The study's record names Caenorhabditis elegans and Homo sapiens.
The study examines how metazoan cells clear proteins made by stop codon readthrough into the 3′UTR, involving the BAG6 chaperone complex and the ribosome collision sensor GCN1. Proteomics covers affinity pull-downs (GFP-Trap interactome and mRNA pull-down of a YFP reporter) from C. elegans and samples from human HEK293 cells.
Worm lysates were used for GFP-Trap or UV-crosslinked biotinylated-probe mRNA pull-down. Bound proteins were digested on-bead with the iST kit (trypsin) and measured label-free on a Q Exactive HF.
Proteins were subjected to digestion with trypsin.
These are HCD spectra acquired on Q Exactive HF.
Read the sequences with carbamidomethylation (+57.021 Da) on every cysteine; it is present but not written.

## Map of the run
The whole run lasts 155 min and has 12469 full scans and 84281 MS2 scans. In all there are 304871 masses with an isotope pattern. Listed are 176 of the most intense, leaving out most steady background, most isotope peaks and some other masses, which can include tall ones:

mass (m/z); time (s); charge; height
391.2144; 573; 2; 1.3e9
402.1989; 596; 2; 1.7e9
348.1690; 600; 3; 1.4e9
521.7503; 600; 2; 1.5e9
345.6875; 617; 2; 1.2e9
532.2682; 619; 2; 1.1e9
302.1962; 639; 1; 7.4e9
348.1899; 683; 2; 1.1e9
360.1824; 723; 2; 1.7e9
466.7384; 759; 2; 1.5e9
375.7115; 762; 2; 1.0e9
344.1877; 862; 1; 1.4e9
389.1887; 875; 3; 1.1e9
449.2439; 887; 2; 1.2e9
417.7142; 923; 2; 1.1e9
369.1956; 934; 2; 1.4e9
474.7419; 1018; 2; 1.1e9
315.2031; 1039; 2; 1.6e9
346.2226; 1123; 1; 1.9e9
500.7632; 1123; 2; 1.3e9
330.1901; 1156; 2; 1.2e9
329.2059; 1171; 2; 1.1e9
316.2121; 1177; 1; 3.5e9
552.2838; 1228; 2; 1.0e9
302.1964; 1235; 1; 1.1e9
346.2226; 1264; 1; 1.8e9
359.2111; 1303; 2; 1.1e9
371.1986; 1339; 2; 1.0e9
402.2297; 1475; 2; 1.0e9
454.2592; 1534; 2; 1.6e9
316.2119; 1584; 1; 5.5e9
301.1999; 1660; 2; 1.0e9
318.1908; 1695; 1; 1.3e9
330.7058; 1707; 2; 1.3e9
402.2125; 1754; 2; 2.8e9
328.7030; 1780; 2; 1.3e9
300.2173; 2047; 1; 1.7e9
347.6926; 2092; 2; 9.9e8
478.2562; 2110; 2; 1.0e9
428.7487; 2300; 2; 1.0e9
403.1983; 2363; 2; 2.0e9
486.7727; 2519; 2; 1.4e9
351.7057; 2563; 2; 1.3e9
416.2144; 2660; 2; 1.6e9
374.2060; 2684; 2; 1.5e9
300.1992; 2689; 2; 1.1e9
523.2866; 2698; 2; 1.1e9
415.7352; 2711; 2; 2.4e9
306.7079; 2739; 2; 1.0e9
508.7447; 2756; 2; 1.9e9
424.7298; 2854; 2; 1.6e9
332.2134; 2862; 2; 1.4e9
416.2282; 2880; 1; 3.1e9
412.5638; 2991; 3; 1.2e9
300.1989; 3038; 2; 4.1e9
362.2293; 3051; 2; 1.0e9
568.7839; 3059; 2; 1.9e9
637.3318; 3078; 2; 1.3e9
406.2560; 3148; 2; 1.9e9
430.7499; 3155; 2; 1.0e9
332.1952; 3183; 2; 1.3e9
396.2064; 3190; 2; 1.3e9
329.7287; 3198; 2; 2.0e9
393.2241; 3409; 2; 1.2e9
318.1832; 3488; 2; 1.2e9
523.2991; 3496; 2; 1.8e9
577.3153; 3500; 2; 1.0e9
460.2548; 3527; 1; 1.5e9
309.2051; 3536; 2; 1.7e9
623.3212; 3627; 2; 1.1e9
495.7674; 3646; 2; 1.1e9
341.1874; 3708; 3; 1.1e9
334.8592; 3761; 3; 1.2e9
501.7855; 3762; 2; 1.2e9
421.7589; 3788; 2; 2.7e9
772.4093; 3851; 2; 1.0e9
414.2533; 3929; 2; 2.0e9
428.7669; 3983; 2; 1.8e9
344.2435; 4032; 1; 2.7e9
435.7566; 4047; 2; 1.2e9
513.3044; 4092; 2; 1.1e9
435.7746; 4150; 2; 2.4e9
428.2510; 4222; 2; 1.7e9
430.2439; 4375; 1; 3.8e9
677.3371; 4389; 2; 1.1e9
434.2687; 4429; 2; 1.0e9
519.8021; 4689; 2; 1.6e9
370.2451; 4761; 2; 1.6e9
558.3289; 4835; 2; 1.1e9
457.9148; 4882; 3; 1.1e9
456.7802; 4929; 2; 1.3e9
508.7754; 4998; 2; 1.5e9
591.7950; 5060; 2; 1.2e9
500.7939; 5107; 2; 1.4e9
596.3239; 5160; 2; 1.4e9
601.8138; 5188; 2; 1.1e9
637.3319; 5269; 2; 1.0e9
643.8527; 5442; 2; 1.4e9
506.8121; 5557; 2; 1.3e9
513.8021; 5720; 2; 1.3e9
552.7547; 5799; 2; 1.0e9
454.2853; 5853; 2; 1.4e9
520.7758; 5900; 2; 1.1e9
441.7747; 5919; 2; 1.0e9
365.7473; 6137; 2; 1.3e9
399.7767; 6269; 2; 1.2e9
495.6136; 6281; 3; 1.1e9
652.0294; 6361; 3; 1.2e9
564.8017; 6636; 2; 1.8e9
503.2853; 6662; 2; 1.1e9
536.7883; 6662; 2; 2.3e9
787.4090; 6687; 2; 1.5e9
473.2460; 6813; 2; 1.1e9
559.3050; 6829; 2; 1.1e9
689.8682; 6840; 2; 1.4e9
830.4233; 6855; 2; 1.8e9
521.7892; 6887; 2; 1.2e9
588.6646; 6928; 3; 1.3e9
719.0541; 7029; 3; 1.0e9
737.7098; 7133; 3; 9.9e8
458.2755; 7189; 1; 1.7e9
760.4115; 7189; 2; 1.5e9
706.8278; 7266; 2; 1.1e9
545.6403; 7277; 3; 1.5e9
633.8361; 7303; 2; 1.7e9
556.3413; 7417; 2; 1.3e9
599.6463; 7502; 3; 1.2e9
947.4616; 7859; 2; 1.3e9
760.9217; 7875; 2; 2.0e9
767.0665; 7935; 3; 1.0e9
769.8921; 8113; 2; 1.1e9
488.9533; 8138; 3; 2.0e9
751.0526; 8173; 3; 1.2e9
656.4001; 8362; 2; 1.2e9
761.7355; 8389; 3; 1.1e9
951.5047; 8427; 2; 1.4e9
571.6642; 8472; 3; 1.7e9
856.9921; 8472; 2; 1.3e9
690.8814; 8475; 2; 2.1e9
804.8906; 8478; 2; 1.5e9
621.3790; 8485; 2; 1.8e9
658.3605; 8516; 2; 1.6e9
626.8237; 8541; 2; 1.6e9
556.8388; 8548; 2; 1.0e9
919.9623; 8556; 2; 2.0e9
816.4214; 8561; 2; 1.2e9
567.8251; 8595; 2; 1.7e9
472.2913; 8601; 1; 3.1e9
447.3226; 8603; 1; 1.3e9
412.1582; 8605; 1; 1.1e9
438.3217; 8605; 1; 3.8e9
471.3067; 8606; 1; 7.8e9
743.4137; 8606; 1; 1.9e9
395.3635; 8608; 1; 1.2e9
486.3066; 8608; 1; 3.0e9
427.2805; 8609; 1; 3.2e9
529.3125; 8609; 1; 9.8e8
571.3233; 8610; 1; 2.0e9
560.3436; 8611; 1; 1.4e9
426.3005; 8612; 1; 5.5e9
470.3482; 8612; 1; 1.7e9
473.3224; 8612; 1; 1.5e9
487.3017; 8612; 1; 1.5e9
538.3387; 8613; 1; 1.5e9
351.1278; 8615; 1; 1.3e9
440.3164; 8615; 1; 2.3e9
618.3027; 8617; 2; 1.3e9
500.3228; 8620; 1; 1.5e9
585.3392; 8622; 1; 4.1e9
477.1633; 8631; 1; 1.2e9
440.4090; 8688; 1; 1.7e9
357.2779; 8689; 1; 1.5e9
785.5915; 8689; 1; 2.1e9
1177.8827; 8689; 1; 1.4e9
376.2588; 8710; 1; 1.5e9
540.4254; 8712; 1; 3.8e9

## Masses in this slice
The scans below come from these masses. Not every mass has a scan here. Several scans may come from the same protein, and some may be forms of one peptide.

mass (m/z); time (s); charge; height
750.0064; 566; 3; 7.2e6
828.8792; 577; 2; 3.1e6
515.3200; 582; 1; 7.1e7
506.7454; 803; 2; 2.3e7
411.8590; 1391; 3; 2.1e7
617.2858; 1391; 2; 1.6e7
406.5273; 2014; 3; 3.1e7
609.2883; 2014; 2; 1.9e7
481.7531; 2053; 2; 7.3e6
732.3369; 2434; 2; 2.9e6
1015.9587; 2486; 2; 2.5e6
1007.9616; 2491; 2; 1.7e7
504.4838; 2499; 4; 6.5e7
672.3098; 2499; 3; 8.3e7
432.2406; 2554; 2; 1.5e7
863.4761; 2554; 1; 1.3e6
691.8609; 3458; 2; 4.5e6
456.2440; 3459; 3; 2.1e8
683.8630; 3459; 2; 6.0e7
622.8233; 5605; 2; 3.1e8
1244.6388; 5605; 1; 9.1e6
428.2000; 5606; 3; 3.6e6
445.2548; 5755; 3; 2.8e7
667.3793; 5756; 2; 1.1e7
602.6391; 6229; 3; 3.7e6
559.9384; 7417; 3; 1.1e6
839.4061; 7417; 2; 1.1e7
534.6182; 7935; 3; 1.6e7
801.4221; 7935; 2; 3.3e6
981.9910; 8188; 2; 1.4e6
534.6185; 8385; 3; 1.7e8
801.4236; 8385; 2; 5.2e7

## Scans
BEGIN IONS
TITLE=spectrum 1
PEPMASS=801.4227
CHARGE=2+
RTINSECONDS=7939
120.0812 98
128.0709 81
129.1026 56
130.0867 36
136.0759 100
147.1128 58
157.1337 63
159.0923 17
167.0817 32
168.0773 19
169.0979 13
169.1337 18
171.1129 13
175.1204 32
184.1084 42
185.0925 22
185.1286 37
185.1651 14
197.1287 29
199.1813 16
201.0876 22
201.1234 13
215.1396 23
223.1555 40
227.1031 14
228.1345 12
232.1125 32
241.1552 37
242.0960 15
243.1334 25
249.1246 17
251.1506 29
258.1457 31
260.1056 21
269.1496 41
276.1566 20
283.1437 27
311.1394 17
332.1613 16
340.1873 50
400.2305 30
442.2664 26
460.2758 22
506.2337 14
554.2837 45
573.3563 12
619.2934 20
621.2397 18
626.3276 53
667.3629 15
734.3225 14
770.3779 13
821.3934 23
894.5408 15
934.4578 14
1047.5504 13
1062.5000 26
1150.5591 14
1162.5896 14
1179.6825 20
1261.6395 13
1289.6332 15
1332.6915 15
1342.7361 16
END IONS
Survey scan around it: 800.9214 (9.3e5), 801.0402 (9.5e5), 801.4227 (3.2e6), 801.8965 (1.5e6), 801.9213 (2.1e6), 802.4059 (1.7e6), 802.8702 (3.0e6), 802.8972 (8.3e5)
Suggested sequence: QMYDGIAHLIALEK (prob. 99%)
Interpreted peaks: y1 (147.1128); y2 (276.1566); y4 (460.2758); y5 (573.3563); y8 (894.5408); y11 (1179.6825); y12 (1342.7361); b2 (260.1056); y1-H2O (129.1026); y1-NH3 (130.0867); y2-H2O (258.1457); y4-H2O (442.2664); b2-H2O (242.0960); b9-H2O²⁺ (506.2337); a2 (232.1125); Y immonium (136.0759)

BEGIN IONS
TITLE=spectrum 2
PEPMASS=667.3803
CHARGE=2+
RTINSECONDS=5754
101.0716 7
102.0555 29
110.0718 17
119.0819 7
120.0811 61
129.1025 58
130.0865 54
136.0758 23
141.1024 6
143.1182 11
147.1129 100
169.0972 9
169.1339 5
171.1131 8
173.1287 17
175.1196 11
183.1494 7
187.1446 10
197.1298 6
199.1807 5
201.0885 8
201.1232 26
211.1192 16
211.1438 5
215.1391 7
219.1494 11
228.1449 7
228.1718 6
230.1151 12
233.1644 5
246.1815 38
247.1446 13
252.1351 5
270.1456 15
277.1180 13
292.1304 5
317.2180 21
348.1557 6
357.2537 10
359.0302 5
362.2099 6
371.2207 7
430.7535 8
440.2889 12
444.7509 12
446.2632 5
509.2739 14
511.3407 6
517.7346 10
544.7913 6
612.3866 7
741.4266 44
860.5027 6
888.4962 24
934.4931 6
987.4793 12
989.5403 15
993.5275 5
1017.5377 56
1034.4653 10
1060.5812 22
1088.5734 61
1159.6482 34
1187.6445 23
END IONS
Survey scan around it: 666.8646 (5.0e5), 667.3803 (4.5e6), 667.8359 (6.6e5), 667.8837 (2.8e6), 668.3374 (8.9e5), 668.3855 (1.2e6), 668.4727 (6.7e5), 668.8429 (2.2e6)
Suggested sequence: ARLGLTEFEAVK (prob. 99%)
Interpreted peaks: y1 (147.1129); y2 (246.1815); y3 (317.2180); y4 (446.2632); y9 (993.5275); b2 (228.1449); b5 (511.3407); b6 (612.3866); b7 (741.4266); b7²⁺ (371.2207); b8 (888.4962); b8²⁺ (444.7509); b9 (1017.5377); b9²⁺ (509.2739); b10 (1088.5734); b10²⁺ (544.7913); b11 (1187.6445); y1-H2O (129.1025); y1-NH3 (130.0865); y2-H2O (228.1718); b2-NH3 (211.1192); b7-H2O²⁺ (362.2099); a8 (860.5027); a9 (989.5403); a10 (1060.5812); a11 (1159.6482); int(LG-CO) (143.1182); int(LG) (171.1131); int(LT-CO) (187.1446); int(LT-H2O) (197.1298); int(EA) (201.0885); int(LT) (215.1391); int(EF) (277.1180); int(FEA) (348.1557); E immonium (102.0555); F immonium (120.0811)

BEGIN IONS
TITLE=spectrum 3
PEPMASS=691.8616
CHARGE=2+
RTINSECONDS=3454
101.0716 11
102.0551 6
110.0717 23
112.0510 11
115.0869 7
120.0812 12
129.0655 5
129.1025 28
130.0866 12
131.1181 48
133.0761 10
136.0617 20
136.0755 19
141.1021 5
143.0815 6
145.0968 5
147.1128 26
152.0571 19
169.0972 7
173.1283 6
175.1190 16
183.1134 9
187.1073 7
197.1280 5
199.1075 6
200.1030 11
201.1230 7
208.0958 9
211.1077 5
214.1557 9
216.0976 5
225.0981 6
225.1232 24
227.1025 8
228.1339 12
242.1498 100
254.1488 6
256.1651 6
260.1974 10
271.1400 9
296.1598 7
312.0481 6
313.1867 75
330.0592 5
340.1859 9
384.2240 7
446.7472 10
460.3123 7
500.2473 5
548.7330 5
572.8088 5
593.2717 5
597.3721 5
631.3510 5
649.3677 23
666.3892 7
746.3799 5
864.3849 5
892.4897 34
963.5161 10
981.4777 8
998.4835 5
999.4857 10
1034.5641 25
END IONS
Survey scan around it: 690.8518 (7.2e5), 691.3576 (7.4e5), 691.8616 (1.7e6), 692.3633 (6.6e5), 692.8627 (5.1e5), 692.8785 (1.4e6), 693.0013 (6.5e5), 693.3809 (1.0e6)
Suggested sequence: LQAAP[Oxidation]ECHSLLK (prob. 70%); else none of these (prob. 30%)
Interpreted peaks: y1 (147.1128); y2 (260.1974); y4 (460.3123); y5 (597.3721); y8 (999.4857); y8²⁺ (500.2473); b2 (242.1498); b3 (313.1867); b4 (384.2240); y1-H2O (129.1025); y1-NH3 (130.0866); y8-H2O (981.4777); b2-NH3 (225.1232); b3-NH3 (296.1598); a2 (214.1557); int(QAA) (271.1400); Q immonium (101.0716); E immonium (102.0551); H immonium (110.0717)

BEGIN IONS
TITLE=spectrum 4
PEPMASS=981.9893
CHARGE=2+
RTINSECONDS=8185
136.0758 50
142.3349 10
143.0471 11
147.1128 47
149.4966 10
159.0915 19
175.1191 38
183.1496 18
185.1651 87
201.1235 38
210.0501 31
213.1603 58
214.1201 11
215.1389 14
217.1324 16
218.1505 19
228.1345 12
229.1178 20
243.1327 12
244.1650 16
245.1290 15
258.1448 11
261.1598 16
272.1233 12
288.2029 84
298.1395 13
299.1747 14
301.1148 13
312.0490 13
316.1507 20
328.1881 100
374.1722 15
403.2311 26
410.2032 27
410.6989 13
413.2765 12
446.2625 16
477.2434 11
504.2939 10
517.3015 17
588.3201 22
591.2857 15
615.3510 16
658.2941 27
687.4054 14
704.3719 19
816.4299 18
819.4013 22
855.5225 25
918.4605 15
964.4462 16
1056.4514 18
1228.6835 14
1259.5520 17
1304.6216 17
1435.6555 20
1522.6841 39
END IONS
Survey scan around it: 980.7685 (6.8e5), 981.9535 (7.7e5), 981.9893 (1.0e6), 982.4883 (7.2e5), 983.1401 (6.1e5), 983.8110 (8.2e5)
Suggested sequence: LVDISMDTNSAEVAADLAK (prob. 99%)
Interpreted peaks: y1 (147.1128); y2 (218.1505); y4 (446.2625); y5 (517.3015); y7 (687.4054); y13 (1304.6216); y14 (1435.6555); b2 (213.1603); b3 (328.1881); y2-NH3 (201.1235); b12-NH3 (1259.5520); a2 (185.1651); int(DIS-H2O) (298.1395); int(DIS) (316.1507)

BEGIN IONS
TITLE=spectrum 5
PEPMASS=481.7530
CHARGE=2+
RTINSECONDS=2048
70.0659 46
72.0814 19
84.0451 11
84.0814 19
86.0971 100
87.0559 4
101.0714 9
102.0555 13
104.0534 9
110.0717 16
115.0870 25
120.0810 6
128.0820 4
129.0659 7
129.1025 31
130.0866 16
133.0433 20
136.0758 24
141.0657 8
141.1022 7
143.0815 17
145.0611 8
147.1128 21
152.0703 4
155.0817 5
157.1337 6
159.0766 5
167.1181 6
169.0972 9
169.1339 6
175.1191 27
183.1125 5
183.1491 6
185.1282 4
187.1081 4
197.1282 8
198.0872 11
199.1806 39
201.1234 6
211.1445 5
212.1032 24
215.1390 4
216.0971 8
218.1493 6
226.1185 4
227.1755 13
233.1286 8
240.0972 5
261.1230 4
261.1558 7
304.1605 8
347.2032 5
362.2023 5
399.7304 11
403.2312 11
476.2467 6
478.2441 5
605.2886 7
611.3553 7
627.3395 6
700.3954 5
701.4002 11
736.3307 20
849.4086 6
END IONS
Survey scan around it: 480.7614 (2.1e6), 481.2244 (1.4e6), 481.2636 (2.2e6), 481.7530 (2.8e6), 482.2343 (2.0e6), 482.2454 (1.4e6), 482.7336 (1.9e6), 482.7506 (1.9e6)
Suggested sequence: ILMENTNK (prob. 99%)
Interpreted peaks: y1 (147.1128); y2 (261.1558); y3 (362.2023); y4 (476.2467); y5 (605.2886); y6 (736.3307); y7 (849.4086); b2 (227.1755); y1-H2O (129.1025); y1-NH3 (130.0866); a2 (199.1806); E-H2O immonium (84.0451); K-NH3 immonium (84.0814); L/I immonium (86.0971); N immonium (87.0559); E immonium (102.0555); M immonium (104.0534)

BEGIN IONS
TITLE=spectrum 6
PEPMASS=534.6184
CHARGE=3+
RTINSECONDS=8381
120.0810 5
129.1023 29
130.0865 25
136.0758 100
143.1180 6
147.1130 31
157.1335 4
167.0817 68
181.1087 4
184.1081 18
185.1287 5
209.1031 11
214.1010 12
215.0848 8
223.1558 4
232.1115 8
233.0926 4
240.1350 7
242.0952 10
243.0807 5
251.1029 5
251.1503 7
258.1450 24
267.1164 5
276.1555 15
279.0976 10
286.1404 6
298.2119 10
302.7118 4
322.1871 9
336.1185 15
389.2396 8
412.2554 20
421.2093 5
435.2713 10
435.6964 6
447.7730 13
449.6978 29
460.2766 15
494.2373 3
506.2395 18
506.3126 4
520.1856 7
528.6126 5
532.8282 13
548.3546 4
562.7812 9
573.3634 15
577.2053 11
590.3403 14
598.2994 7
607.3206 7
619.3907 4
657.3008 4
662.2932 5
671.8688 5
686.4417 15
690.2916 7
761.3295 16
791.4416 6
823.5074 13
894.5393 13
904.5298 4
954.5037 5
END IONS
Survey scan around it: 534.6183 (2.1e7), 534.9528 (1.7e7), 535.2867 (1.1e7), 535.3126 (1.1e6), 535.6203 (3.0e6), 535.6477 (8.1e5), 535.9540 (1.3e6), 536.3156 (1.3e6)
The same neutral mass as scan 1, in a different charge state, but 7 min later. Recurring here: that scan's y1, y2, y4, y5 and y8.
Suggested sequence: QMYDGIAHLIALEK (prob. 99%)
Interpreted peaks: y1 (147.1130); y2 (276.1555); y3 (389.2396); y4 (460.2766); y5 (573.3634); y6 (686.4417); y7 (823.5074); y7²⁺ (412.2554); y8 (894.5393); y8²⁺ (447.7730); y10²⁺ (532.8282); y11²⁺ (590.3403); y12²⁺ (671.8688); y1-H2O (129.1023); y1-NH3 (130.0865); y2-H2O (258.1450); b2-H2O (242.0952); b2-NH3 (243.0807); b4-H2O (520.1856); b5-H2O (577.2053); b6-H2O (690.2916); b7-H2O (761.3295); b8-H2O²⁺ (449.6978); b9-H2O²⁺ (506.2395); b10-H2O²⁺ (562.7812); b11-H2O²⁺ (598.2994); a2 (232.1115); precursor-H2O³⁺ (528.6126); int(IA-CO) (157.1335); int(AH-CO) (181.1087); int(IA) (185.1287); int(AH) (209.1031); int(HL-CO) (223.1558); int(YD-CO) (251.1029); int(HL) (251.1503); int(YD) (279.0976); int(DGI) (286.1404); int(LIA) (298.2119); int(IAH) (322.1871); int(YDG) (336.1185); int(IAHL) (435.2713); Y immonium (136.0758)

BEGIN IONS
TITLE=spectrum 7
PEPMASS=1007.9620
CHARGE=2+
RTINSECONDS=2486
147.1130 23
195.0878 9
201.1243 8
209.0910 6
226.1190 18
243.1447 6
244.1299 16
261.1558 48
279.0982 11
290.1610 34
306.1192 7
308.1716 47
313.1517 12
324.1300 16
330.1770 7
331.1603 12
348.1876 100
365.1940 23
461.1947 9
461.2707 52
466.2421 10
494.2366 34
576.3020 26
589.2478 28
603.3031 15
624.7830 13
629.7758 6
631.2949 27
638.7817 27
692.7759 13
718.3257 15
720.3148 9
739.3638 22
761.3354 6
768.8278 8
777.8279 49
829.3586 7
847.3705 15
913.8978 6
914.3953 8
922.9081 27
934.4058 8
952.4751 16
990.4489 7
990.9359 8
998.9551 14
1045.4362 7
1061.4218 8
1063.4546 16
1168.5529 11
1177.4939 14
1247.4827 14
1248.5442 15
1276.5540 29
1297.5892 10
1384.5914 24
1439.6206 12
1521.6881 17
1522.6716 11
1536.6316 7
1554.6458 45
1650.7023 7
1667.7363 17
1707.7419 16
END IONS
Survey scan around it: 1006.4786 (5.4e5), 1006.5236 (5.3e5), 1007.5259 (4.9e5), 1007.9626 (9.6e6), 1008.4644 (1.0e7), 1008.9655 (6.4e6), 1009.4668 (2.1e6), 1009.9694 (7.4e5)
Suggested sequence: GIHGEHSESEGGVYDISNK (prob. 99%)
Interpreted peaks: y1 (147.1130); y2 (261.1558); y3 (348.1876); y4 (461.2707); y5 (576.3020); y6 (739.3638); y9 (952.4751); y11 (1168.5529); y12 (1297.5892); y14 (1521.6881); y16 (1707.7419); y17²⁺ (922.9081); b3 (308.1716); b4 (365.1940); b5 (494.2366); b6 (631.2949); b7 (718.3257); b8 (847.3705); b9 (934.4058); b10 (1063.4546); b12 (1177.4939); b12²⁺ (589.2478); b13 (1276.5540); b13²⁺ (638.7817); b14 (1439.6206); b14²⁺ (720.3148); b15 (1554.6458); b15²⁺ (777.8279); b16 (1667.7363); y2-H2O (243.1447); y2-NH3 (244.1299); y3-H2O (330.1770); y3-NH3 (331.1603); y17-H2O²⁺ (913.8978); y17-NH3²⁺ (914.3953); b3-H2O (290.1610); b8-H2O (829.3586); b10-H2O (1045.4362); b13-H2O²⁺ (629.7758); b15-H2O (1536.6316); b15-H2O²⁺ (768.8278); a5 (466.2421); a6 (603.3031); precursor-H2O²⁺ (998.9551); int(HG) (195.0878); int(IS) (201.1243); int(YD) (279.0982); int(HGE-H2O) (306.1192); int(HGE) (324.1300)

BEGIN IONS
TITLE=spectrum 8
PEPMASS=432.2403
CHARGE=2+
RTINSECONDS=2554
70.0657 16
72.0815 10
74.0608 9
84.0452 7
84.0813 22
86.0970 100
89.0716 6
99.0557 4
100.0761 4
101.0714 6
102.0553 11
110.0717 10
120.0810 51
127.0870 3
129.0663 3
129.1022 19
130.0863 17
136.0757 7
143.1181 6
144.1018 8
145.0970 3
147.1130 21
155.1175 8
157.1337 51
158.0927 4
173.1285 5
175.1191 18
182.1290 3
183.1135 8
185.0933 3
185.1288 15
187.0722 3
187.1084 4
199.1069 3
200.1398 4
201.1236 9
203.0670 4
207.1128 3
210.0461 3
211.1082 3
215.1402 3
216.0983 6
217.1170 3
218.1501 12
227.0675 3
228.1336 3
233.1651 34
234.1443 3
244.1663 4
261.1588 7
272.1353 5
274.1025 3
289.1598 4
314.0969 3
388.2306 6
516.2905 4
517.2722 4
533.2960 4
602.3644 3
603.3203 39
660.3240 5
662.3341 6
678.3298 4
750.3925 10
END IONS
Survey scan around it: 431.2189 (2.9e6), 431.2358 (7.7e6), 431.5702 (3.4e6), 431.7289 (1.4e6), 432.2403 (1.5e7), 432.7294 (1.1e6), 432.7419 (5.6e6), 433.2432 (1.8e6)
Suggested sequence: LFSQVNR (prob. 99%)
Interpreted peaks: y1 (175.1191); y2 (289.1598); y3 (388.2306); y4 (516.2905); y5 (603.3203); y6 (750.3925); b2 (261.1588); y1-NH3 (158.0927); y2-NH3 (272.1353); a2 (233.1651); int(QV-CO) (200.1398); int(SQ) (216.0983); int(QV) (228.1336); V immonium (72.0815); Q-NH3 immonium (84.0452); L/I immonium (86.0970); Q immonium (101.0714); F immonium (120.0810)

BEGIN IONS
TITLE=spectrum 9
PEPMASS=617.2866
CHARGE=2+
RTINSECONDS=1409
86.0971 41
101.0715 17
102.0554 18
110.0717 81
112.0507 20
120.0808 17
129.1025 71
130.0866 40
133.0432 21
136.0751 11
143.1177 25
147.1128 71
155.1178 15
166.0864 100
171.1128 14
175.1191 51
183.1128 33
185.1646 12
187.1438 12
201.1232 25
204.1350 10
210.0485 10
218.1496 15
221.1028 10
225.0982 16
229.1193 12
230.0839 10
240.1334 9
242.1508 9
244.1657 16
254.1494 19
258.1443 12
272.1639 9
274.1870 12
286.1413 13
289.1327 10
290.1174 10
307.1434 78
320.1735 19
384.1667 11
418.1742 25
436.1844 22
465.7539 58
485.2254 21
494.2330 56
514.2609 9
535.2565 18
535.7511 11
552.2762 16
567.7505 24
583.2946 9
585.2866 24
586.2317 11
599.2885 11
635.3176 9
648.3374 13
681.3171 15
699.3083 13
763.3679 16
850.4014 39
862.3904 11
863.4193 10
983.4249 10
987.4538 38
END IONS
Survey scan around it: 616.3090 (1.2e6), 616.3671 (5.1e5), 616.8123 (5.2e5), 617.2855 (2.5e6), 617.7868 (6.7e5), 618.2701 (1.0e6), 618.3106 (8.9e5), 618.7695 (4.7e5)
Suggested sequence: VM[Oxidation]HSDIVECK (prob. 99%)
Interpreted peaks: y1 (147.1128); y2 (307.1434); y3 (436.1844); y4 (535.2565); y5 (648.3374); y6 (763.3679); y7 (850.4014); y8 (987.4538); y8²⁺ (494.2330); y9²⁺ (567.7505); b3 (384.1667); b5 (586.2317); b6 (699.3083); y1-H2O (129.1025); y1-NH3 (130.0866); y2-H2O (289.1327); y2-NH3 (290.1174); y3-H2O (418.1742); y8-H2O²⁺ (485.2254); y9-CH4SO²⁺ (535.7511); b2-CH4SO (183.1128); b3-CH4SO (320.1735); b6-CH4SO (635.3176); precursor-CH4SO²⁺ (585.2866); int(DI-CO) (201.1232); int(HS) (225.0982); int(DI) (229.1193); L/I immonium (86.0971); E immonium (102.0554); H immonium (110.0717); C(cam) immonium (133.0432)

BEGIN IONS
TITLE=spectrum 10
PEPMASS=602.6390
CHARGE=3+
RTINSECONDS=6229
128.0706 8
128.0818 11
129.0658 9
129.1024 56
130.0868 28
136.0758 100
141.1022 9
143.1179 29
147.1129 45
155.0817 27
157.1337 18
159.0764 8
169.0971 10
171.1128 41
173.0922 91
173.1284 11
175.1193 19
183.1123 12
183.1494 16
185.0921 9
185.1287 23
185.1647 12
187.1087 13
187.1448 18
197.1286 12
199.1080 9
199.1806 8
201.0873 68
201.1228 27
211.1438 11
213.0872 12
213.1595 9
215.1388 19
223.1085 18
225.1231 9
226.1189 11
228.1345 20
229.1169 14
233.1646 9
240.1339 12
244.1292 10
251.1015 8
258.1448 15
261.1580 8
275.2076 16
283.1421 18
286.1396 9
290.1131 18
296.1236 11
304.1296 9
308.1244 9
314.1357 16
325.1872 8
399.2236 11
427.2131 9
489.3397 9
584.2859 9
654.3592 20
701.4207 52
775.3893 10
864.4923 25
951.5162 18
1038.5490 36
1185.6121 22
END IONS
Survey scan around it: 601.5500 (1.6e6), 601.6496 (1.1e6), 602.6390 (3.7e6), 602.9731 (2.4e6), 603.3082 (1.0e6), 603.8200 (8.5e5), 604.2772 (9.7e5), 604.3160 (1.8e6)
Suggested sequence: AELGSYFSSYPDTIKK (prob. 99%)
Interpreted peaks: y1 (147.1129); y2 (275.2076); y4 (489.3397); y6 (701.4207); y7 (864.4923); y8 (951.5162); y9 (1038.5490); y10 (1185.6121); b2 (201.0873); y1-H2O (129.1024); y1-NH3 (130.0868); a2 (173.0922); int(LG-CO) (143.1179); int(LG) (171.1128); int(PD-CO) (185.0921); int(TI-CO) (187.1448); int(TI-H2O) (197.1286); int(PD) (213.0872); int(TI) (215.1388); int(SY-CO) (223.1085); int(LGS-H2O) (240.1339); int(SY) (251.1015); int(LGS) (258.1448); int(GSY-H2O) (290.1131); int(PDT-H2O) (296.1236); int(GSY) (308.1244); int(PDT) (314.1357); Y immonium (136.0758)

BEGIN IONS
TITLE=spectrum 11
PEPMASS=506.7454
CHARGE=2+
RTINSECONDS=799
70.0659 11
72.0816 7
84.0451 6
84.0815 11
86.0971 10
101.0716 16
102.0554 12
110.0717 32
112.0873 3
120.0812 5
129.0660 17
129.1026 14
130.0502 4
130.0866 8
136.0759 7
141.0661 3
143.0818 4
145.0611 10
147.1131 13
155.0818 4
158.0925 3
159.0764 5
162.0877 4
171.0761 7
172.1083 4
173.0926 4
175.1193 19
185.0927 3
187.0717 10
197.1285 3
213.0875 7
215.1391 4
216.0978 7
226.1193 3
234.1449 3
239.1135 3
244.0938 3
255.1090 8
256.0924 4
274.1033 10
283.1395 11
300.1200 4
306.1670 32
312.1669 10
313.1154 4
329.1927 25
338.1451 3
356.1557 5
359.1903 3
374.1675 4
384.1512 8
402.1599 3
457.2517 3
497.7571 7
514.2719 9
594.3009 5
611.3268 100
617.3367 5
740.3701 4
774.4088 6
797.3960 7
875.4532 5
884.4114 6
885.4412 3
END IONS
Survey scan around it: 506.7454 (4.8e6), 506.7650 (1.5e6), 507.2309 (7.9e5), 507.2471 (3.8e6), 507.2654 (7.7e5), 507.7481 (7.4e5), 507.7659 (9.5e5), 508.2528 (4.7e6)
Suggested sequence: GASGEPGQPGR (prob. 99%)
Interpreted peaks: y1 (175.1193); y3 (329.1927); y4 (457.2517); y5 (514.2719); y6 (611.3268); y6²⁺ (306.1670); y7 (740.3701); y8 (797.3960); b2 (129.0660); b3 (216.0978); b5 (402.1599); y1-NH3 (158.0925); y3-NH3 (312.1669); y6-NH3 (594.3009); b4-H2O (255.1090); b5-H2O (384.1512); a2 (101.0716); a5 (374.1675); int(AS-H2O) (141.0661); int(SG) (145.0611); int(PG) (155.0818); int(AS) (159.0764); int(GE) (187.0717); int(QP) (226.1193); int(SGE-H2O) (256.0924); int(SGE) (274.1033); int(PGQ) (283.1395); P immonium (70.0659); E-H2O immonium (84.0451); E immonium (102.0554); R-NH3 immonium (112.0873)

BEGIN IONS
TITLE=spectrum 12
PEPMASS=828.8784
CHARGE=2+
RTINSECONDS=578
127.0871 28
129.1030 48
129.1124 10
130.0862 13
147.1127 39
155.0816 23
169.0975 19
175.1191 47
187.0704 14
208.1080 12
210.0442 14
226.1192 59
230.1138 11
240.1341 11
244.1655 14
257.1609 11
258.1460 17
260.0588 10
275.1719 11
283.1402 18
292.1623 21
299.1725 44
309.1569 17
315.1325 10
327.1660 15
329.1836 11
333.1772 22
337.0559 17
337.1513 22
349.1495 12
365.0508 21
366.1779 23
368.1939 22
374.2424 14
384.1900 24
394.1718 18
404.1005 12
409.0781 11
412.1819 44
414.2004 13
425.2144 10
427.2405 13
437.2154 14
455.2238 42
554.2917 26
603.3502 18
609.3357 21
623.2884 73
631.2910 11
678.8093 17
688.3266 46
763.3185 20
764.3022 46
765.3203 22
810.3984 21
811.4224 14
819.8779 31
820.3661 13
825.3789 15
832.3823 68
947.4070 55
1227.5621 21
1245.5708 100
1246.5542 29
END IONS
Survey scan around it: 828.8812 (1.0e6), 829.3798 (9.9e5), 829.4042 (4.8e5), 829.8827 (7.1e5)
Suggested sequence: GPAGEP[Oxidation]GKDGSP[Oxidation]GGQGEK (prob. 70%); else none of these (prob. 30%)
Interpreted peaks: y1 (147.1127); y3 (333.1772); y7 (688.3266); y9 (832.3823); y10 (947.4070); y13 (1245.5708); y13²⁺ (623.2884); b2 (155.0816); b3 (226.1192); b4 (283.1402); b5 (412.1819); b9 (825.3789); y1-H2O (129.1030); y1-NH3 (130.0862); y2-H2O (258.1460); y13-H2O (1227.5621); y14-H2O²⁺ (678.8093); b3-H2O (208.1080); b5-H2O (394.1718); a2 (127.0871); a5 (384.1900); precursor-H2O²⁺ (819.8779); precursor-NH3²⁺ (820.3661); int(PA) (169.0975); int(GE) (187.0704); int(P[Oxidation]GK) (299.1725); int(QGE) (315.1325); int(P[Oxidation]GKD) (414.2004)

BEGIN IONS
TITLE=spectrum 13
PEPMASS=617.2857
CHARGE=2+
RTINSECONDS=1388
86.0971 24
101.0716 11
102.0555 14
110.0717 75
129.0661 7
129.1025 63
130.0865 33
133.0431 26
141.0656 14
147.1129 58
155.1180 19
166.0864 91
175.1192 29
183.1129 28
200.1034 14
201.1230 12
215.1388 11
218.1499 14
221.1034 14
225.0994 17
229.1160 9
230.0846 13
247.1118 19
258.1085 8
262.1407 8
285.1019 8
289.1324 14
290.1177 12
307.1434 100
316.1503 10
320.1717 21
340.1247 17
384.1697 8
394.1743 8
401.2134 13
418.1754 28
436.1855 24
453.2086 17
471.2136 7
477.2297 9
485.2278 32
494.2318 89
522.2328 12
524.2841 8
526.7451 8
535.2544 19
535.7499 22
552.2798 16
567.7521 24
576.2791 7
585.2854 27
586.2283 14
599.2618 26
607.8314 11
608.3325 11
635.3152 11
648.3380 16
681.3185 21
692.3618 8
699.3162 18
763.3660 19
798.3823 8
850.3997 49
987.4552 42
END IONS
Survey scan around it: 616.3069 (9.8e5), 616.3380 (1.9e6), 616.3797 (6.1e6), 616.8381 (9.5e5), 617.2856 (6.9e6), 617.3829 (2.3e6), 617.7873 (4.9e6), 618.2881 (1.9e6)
The same precursor as scan 9 and at about the same time. The peaks in common include scan 9's y3, y4, y5, y6, y7, y8, y8²⁺ and y9²⁺.
Suggested sequence: VM[Oxidation]HSDIVECK (prob. 99%)
Interpreted peaks: y1 (147.1129); y2 (307.1434); y3 (436.1855); y4 (535.2544); y5 (648.3380); y6 (763.3660); y7 (850.3997); y8 (987.4552); y8²⁺ (494.2318); y9²⁺ (567.7521); b2 (247.1118); b3 (384.1697); b5 (586.2283); b6 (699.3162); b7 (798.3823); y1-H2O (129.1025); y1-NH3 (130.0865); y2-H2O (289.1324); y2-NH3 (290.1177); y3-H2O (418.1754); y8-H2O²⁺ (485.2278); y9-CH4SO²⁺ (535.7499); b2-CH4SO (183.1129); b3-CH4SO (320.1717); b5-CH4SO (522.2328); b6-CH4SO (635.3152); precursor-CH4SO²⁺ (585.2854); int(DI-CO) (201.1230); int(HS) (225.0994); int(DI) (229.1160); int(M[Oxidation]H) (285.1019); int(SDI) (316.1503); int(HSD) (340.1247); int(HSDI) (453.2086); L/I immonium (86.0971); E immonium (102.0555); H immonium (110.0717); C(cam) immonium (133.0431)

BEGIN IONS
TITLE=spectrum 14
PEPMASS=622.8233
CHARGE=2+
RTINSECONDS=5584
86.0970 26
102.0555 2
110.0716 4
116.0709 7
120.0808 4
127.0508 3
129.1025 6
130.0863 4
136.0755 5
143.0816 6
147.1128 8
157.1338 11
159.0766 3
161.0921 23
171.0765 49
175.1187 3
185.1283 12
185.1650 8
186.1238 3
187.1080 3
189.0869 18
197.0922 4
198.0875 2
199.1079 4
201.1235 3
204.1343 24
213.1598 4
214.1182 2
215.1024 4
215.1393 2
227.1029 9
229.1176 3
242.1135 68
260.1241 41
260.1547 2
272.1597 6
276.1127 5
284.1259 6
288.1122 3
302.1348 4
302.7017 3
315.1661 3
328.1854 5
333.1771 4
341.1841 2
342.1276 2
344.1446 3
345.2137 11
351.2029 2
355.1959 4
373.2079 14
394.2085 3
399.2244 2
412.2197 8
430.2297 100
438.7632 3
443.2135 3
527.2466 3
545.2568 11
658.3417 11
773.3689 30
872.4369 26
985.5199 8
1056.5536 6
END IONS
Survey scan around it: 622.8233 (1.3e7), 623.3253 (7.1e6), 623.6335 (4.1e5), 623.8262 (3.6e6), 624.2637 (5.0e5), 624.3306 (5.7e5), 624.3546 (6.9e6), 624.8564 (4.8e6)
Suggested sequence: TSALVDLDPEGK (prob. 99%)
Interpreted peaks: y1 (147.1128); y2 (204.1343); y3 (333.1771); y4 (430.2297); y5 (545.2568); y6 (658.3417); y7 (773.3689); y8 (872.4369); y9 (985.5199); y10 (1056.5536); b2 (189.0869); b3 (260.1241); b4 (373.2079); y1-H2O (129.1025); y1-NH3 (130.0863); y2-H2O (186.1238); y2-NH3 (187.1080); y3-H2O (315.1661); y4-H2O (412.2197); y5-H2O (527.2466); b2-H2O (171.0765); b3-H2O (242.1135); b4-H2O (355.1959); a2 (161.0921); a4 (345.2137); int(AL-CO) (157.1338); int(SA) (159.0766); int(AL) (185.1283); int(LV-CO) (185.1650); int(PE-CO) (199.1079); int(DL-CO) (201.1235); int(LV) (213.1598); int(VD) (215.1024); int(PE) (227.1029); int(DL) (229.1176); int(SAL) (272.1597); int(PEG) (284.1259); int(LVD) (328.1854); int(DPE) (342.1276); int(DLD) (344.1446); int(ALVD) (399.2244); int(VDLD) (443.2135); L/I immonium (86.0970); E immonium (102.0555)

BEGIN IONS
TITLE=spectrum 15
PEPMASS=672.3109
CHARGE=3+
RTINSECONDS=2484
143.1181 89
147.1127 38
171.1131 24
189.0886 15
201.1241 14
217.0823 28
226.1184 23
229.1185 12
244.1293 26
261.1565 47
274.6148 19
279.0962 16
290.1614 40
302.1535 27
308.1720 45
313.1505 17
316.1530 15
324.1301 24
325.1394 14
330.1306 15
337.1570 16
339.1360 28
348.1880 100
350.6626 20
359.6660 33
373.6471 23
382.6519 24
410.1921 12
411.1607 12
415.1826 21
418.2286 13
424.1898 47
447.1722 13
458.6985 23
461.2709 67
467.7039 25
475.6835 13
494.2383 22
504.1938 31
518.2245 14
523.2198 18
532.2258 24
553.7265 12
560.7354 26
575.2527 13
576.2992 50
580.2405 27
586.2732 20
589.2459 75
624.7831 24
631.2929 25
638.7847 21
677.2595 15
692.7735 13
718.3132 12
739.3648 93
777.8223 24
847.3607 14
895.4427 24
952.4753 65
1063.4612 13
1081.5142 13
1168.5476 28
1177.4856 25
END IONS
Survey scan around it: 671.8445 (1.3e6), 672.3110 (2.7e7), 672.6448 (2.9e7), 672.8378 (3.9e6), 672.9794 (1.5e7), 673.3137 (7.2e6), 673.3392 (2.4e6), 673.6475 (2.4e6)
Same neutral mass as scan 7, at another charge and at about the same time. Recurring here: that scan's y1, y2, y3, y4, y5, y6, y9 and y11.
Suggested sequence: GIHGEHSESEGGVYDISNK (prob. 99%)
Interpreted peaks: y1 (147.1127); y2 (261.1565); y3 (348.1880); y4 (461.2709); y5 (576.2992); y6 (739.3648); y8 (895.4427); y9 (952.4753); y10 (1081.5142); y11 (1168.5476); b2 (171.1131); b3 (308.1720); b5 (494.2383); b6 (631.2929); b6²⁺ (316.1530); b7²⁺ (359.6660); b8 (847.3607); b8²⁺ (424.1898); b9²⁺ (467.7039); b10²⁺ (532.2258); b11²⁺ (560.7354); b12 (1177.4856); b12²⁺ (589.2459); b13²⁺ (638.7847); b15²⁺ (777.8223); y2-NH3 (244.1293); b3-H2O (290.1614); b7-H2O²⁺ (350.6626); b8-H2O²⁺ (415.1826); b9-H2O²⁺ (458.6985); b10-H2O²⁺ (523.2198); b12-H2O²⁺ (580.2405); a2 (143.1181); int(SE-CO) (189.0886); int(IS) (201.1241); int(SE) (217.0823); int(DI) (229.1185); int(YD) (279.0962); int(HGE) (324.1301); int(GEHS) (411.1607)

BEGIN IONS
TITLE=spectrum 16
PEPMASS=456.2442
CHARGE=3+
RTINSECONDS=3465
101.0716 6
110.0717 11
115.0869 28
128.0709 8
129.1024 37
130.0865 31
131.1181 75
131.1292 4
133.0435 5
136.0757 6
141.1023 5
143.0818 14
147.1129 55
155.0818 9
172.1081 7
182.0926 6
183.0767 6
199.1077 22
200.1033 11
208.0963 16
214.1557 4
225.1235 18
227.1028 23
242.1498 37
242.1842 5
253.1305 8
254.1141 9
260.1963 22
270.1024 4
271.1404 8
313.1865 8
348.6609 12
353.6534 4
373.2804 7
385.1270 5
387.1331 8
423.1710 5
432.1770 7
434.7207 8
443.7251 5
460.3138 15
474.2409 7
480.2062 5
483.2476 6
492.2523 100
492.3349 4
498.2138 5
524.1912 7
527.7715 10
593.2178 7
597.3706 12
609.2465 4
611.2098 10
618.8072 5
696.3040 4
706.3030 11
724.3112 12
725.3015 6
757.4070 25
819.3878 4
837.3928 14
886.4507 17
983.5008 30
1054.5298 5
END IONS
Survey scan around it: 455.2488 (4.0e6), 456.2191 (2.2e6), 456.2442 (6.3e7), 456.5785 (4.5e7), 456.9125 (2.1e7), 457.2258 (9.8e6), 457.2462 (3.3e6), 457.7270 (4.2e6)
Suggested sequence: LQAAPECHSLLK (prob. 99%)
Interpreted peaks: y1 (147.1129); y2 (260.1963); y3 (373.2804); y4 (460.3138); y5 (597.3706); y6 (757.4070); y7 (886.4507); y7²⁺ (443.7251); y8 (983.5008); y8²⁺ (492.2523); y9 (1054.5298); y9²⁺ (527.7715); b2 (242.1498); b3 (313.1865); y1-H2O (129.1024); y1-NH3 (130.0865); y2-H2O (242.1842); y7-H2O²⁺ (434.7207); y8-H2O²⁺ (483.2476); y11-NH3²⁺ (618.8072); b2-NH3 (225.1235); a2 (214.1557); int(AA-CO) (115.0869); int(AA) (143.0818); int(QA-CO) (172.1081); int(PE-CO) (199.1077); int(QA) (200.1033); int(PE) (227.1028); int(QAA) (271.1404); int(CHS) (385.1270); int(PEC) (387.1331); int(CHSL) (498.2138); int(PECH) (524.1912); int(PECHSL) (724.3112); Q immonium (101.0716); H immonium (110.0717); C(cam) immonium (133.0435)

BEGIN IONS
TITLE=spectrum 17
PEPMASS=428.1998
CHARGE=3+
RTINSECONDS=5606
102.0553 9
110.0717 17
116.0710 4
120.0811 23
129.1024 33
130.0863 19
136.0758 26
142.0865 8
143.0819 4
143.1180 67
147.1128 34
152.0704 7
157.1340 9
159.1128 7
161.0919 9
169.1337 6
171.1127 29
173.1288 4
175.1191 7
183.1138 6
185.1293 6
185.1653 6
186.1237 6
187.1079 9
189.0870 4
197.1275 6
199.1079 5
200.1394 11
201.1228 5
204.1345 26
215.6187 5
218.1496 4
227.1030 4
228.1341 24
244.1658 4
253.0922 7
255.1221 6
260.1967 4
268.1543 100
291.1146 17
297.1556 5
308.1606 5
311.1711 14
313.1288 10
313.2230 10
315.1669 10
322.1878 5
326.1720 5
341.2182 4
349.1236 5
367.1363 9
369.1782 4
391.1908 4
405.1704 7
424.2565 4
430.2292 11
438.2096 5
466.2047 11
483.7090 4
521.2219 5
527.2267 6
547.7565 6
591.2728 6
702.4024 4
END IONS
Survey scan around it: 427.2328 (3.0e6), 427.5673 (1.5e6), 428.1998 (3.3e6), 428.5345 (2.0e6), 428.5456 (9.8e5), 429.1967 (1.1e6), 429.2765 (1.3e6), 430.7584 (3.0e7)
Suggested sequence: TSALVDLDPEGK and a calcium ion in place of two protons (+37.947 Da), position not fixed by the fragments (prob. 40%); else none of these (prob. 60%)
Interpreted peaks: y1 (147.1128); y2 (204.1345); y4 (430.2292); y4²⁺ (215.6187); y10²⁺ (547.7565); y11²⁺ (591.2728); b2 (189.0870); y1-H2O (129.1024); y1-NH3 (130.0863); y2-H2O (186.1237); y2-NH3 (187.1079); y3-H2O (315.1669); a2 (161.0919); E immonium (102.0553)

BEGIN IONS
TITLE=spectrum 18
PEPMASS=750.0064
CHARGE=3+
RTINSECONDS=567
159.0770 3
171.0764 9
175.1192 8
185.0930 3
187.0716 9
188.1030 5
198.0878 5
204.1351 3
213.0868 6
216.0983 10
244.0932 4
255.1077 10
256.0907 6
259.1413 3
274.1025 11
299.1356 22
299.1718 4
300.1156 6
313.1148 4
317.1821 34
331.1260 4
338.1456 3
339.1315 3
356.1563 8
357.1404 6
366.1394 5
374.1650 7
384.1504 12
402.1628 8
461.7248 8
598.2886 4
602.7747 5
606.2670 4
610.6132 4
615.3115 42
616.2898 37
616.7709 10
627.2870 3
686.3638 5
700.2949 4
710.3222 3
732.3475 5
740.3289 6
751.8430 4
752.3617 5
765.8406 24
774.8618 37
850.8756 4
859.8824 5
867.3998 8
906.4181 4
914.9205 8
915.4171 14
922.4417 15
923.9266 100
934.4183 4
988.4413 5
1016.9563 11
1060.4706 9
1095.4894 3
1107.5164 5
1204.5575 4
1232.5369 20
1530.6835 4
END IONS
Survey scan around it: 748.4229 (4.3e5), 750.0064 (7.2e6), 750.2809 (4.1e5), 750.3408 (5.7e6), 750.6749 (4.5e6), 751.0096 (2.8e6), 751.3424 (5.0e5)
Against scan 11, the neutral mass is about 1235.52 Da heavier. Recurring here: that scan's b3 and b5. Shifted by that mass, divided by the ion's charge: scan 11's y6²⁺ to 923.9266 (y18²⁺ here).
Suggested sequence: GASGEP[Oxidation]GQP[Oxidation]GRDGQP[Oxidation]GHP[Oxidation]GQP[Oxidation]GK (prob. 75%); else none of these (prob. 25%)
Interpreted peaks: y2 (204.1351); y3 (317.1821); y6 (615.3115); y7 (752.3617); y9 (922.4417); y9²⁺ (461.7248); y11 (1107.5164); y15²⁺ (774.8618); y17²⁺ (867.3998); y18²⁺ (923.9266); y19²⁺ (988.4413); y20²⁺ (1016.9563); y21²⁺ (1060.4706); b3 (216.0983); b5 (402.1628); b8 (700.2949); y3-H2O (299.1718); y6-NH3 (598.2886); y12-H2O²⁺ (602.7747); y15-H2O (1530.6835); y18-H2O²⁺ (914.9205); y18-NH3²⁺ (915.4171); b3-H2O (198.0878); b4-H2O (255.1077); b5-H2O (384.1504); a3 (188.1030); a5 (374.1650); int(AS) (159.0770); int(P[Oxidation]G) (171.0764); int(GE) (187.0716); int(SGE-H2O) (256.0907); int(SGE) (274.1025); int(P[Oxidation]GQ) (299.1356); int(GQP[Oxidation]G) (356.1563); int(GEP[Oxidation]G) (357.1404); int(P[Oxidation]GHP[Oxidation]GQ) (606.2670); int(P[Oxidation]GRDGQ) (627.2870)

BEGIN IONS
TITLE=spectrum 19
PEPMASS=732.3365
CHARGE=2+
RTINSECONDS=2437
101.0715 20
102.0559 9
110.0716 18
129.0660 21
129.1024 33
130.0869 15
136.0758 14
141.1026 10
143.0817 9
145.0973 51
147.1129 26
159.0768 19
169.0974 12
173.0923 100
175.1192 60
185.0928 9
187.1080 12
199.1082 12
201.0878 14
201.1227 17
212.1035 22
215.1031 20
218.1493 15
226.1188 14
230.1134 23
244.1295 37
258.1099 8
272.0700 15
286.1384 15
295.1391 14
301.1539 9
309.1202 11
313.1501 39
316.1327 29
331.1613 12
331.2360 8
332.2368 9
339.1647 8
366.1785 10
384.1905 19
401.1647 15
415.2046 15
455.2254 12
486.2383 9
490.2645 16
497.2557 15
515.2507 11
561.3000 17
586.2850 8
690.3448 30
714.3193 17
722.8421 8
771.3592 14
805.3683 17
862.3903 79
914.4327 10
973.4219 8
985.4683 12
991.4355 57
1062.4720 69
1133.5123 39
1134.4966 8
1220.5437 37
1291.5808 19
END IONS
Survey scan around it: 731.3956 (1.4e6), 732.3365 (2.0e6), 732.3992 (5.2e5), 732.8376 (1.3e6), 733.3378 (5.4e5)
Suggested sequence: TAASAAEGDEASIDR (prob. 99%)
Interpreted peaks: y1 (175.1192); y4 (490.2645); y5 (561.3000); y6 (690.3448); y7 (805.3683); y8 (862.3903); y9 (991.4355); y10 (1062.4720); y11 (1133.5123); y12 (1220.5437); y13 (1291.5808); b2 (173.0923); b3 (244.1295); b4 (331.1613); y9-H2O (973.4219); b3-H2O (226.1188); b4-H2O (313.1501); b5-H2O (384.1905); b6-H2O (455.2254); a2 (145.0973); int(AA) (143.0817); int(AS) (159.0768); int(AE) (201.0878); int(SI) (201.1227); int(AAS-H2O) (212.1035); int(AAS) (230.1134); int(AEG) (258.1099); int(AASA) (301.1539); E immonium (102.0559)

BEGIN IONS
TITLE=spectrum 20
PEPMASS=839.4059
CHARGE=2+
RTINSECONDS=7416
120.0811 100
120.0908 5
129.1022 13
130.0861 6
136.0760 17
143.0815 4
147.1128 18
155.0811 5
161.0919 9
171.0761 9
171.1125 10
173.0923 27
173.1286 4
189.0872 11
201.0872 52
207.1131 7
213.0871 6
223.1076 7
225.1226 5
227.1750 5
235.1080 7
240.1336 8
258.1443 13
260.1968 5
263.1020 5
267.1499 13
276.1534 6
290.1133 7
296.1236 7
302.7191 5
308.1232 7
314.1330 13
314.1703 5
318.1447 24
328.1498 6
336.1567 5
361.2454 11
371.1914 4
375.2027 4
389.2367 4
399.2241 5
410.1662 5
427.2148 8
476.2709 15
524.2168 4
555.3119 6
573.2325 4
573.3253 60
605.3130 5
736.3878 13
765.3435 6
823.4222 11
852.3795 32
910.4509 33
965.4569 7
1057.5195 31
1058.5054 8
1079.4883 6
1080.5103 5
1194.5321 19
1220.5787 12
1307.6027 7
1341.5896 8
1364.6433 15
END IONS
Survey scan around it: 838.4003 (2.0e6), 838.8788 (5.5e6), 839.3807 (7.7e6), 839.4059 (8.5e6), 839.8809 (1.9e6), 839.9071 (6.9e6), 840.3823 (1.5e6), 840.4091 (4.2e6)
Against scan 10, this peptide measures about 128.10 Da lighter. The peaks in common include scan 10's b2 and y1. Moved by the same mass: that scan's y4 to 361.2454 (y3 here), y6 to 573.3253 (y5 here), y7 to 736.3878 (y6 here), y8 to 823.4222 (y7 here), y9 to 910.4509 (y8 here).
Suggested sequence: AELGSYFSSYPDTIK (prob. 99%)
Interpreted peaks: y1 (147.1128); y2 (260.1968); y3 (361.2454); y4 (476.2709); y5 (573.3253); y6 (736.3878); y7 (823.4222); y8 (910.4509); y9 (1057.5195); y10 (1220.5787); y11 (1307.6027); y12 (1364.6433); b2 (201.0872); b3 (314.1703); b4 (371.1914); y1-H2O (129.1022); y1-NH3 (130.0861); y5-H2O (555.3119); a2 (173.0923); int(LG) (171.1125); int(FS-CO) (207.1131); int(PD) (213.0871); int(FS) (235.1080); int(LGS-H2O) (240.1336); int(LGS) (258.1443); int(GSY-H2O) (290.1133); int(PDT-H2O) (296.1236); int(GSY) (308.1232); int(PDT) (314.1330); F immonium (120.0811); Y immonium (136.0760)
Further peaks fit a co-eluting peptide: TSFFDNISCESLEK (2+, m/z 838.88): b2 (189.0872); y2 (276.1534); b3 (336.1567); y3 (389.2367); y5 (605.3130); y6 (765.3435); y7 (852.3795); y8 (965.4569); y10 (1194.5321)

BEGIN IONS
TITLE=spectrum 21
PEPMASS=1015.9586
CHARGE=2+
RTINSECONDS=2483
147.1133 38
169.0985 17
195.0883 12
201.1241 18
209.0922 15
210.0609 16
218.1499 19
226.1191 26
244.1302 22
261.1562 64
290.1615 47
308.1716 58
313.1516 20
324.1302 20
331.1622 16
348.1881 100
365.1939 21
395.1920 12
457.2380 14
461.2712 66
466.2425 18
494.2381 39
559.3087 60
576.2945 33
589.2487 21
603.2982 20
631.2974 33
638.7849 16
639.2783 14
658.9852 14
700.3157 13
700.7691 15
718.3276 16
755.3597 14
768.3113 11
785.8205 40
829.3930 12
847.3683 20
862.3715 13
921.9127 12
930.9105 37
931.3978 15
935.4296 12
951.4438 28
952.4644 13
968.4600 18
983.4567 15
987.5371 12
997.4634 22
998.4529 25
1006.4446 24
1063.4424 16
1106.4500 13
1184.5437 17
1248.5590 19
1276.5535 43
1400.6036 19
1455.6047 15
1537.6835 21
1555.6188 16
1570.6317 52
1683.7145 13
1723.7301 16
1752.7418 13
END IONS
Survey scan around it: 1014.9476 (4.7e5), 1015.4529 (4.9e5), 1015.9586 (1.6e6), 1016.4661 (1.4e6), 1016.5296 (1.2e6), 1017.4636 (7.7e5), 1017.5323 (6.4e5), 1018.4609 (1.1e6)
Suggested sequence: unknown

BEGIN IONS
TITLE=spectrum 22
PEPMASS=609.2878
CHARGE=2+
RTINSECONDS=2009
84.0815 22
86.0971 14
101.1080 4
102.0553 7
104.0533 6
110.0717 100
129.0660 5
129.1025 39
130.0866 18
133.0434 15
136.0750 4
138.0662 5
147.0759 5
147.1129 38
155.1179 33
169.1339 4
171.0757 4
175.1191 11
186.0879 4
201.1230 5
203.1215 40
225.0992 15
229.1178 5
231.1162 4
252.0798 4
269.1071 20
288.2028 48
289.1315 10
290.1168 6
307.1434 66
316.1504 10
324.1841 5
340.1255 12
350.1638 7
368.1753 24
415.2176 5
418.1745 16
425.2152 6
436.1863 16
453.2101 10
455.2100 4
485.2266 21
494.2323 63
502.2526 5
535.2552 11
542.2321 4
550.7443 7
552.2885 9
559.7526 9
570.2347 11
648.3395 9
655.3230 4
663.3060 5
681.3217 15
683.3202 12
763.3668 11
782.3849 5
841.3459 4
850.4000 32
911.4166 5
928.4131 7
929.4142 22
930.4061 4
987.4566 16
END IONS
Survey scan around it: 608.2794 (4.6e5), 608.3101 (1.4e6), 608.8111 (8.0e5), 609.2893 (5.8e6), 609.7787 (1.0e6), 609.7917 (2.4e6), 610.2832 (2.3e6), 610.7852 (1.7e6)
Relative to scan 13, the neutral mass is about 16.00 Da lighter. Recurring here: scan 13's y2, y3, y4, y5, y6, y7, y8 and y8²⁺. Shifted by that mass: that scan's b2 to 231.1162, b3 to 368.1753, b5 to 570.2347, b6 to 683.3202, b7 to 782.3849.
Suggested sequence: VMHSDIVECK (prob. 99%)
Interpreted peaks: y1 (147.1129); y2 (307.1434); y3 (436.1863); y4 (535.2552); y5 (648.3395); y6 (763.3668); y7 (850.4000); y8 (987.4566); y8²⁺ (494.2323); y9²⁺ (559.7526); b2 (231.1162); b3 (368.1753); b4 (455.2100); b5 (570.2347); b6 (683.3202); b7 (782.3849); y1-H2O (129.1025); y1-NH3 (130.0866); y2-H2O (289.1315); y2-NH3 (290.1168); y3-H2O (418.1745); y8-H2O²⁺ (485.2266); y9-H2O²⁺ (550.7443); b3-H2O (350.1638); a2 (203.1215); a6 (655.3230); int(DI-CO) (201.1230); int(HS) (225.0992); int(DI) (229.1178); int(MH) (269.1071); int(SDI) (316.1504); int(HSD) (340.1255); int(SDIV) (415.2176); int(HSDI) (453.2101); K-NH3 immonium (84.0815); L/I immonium (86.0971); K immonium (101.1080); E immonium (102.0553); M immonium (104.0533); H immonium (110.0717); C(cam) immonium (133.0434)

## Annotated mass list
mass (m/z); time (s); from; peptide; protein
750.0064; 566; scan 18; GASGEP[Oxidation]GQP[Oxidation]GRDGQP[Oxidation]GHP[Oxidation]GQP[Oxidation]GK (uncertain); col-124, if the peptide is right
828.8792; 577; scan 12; GPAGEP[Oxidation]GKDGSP[Oxidation]GGQGEK (uncertain); col-124, if the peptide is right
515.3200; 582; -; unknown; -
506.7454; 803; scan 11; GASGEPGQPGR; col-124
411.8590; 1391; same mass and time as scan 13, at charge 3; VM[Oxidation]HSDIVECK; col-124
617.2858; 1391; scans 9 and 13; VM[Oxidation]HSDIVECK; col-124
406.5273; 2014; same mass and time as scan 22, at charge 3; VMHSDIVECK; col-124
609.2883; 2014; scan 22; VMHSDIVECK; col-124
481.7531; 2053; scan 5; ILMENTNK; gstk-1
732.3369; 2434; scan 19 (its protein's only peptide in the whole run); TAASAAEGDEASIDR; C30G12.2 (rests on one peptide)
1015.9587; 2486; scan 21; unknown; -
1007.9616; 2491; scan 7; GIHGEHSESEGGVYDISNK; F46H5.3
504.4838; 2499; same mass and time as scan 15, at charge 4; GIHGEHSESEGGVYDISNK; F46H5.3
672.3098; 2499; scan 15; GIHGEHSESEGGVYDISNK; F46H5.3
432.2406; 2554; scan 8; LFSQVNR; col-124
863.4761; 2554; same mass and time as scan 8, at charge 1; LFSQVNR; col-124
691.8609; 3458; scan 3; LQAAP[Oxidation]ECHSLLK (uncertain); F46H5.3, if the peptide is right
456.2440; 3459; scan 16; LQAAPECHSLLK; F46H5.3
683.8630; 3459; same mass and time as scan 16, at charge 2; LQAAPECHSLLK; F46H5.3
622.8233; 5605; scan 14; TSALVDLDPEGK; F46H5.3
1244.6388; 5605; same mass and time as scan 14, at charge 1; TSALVDLDPEGK; F46H5.3
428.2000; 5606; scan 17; TSALVDLDPEGK, carrying a calcium ion in place of two protons (+37.947 Da) at an undetermined site (only a guess); F46H5.3, if the peptide is right
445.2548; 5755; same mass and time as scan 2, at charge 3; ARLGLTEFEAVK; F46H5.3
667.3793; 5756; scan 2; ARLGLTEFEAVK; F46H5.3
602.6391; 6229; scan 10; AELGSYFSSYPDTIKK; cpr-9
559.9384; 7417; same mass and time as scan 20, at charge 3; AELGSYFSSYPDTIK; cpr-9
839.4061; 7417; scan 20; AELGSYFSSYPDTIK; cpr-9
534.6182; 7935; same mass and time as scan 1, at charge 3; QMYDGIAHLIALEK; F46H5.3
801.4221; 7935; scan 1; QMYDGIAHLIALEK; F46H5.3
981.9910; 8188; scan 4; LVDISMDTNSAEVAADLAK; maph-1.2
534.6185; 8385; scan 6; QMYDGIAHLIALEK; F46H5.3
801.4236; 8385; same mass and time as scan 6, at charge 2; QMYDGIAHLIALEK; F46H5.3

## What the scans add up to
- Scans 1, 2, 6, 7, 14, 15 and 16: 5 peptides of Probable arginine kinase F46H5.3 (F46H5.3, Q10454). These scans cover residues 55-66, 147-158 and 350-394 of its 396 residues. Scans 3 and 17 may belong here too.
- Scans 8, 9, 11, 13 and 22: 3 peptides of Nematode cuticle collagen N-terminal domain-containing protein (col-124, Q9NAR3). These scans cover residues 45-54, 60-66 and 241-251 of its 291 residues. Scans 12 and 18 may belong here too.
- Scans 10 and 20: 2 peptides of Peptidase C1A papain C-terminal domain-containing protein (cpr-9, Q20950). These scans cover residues 53-68 of its 351 residues.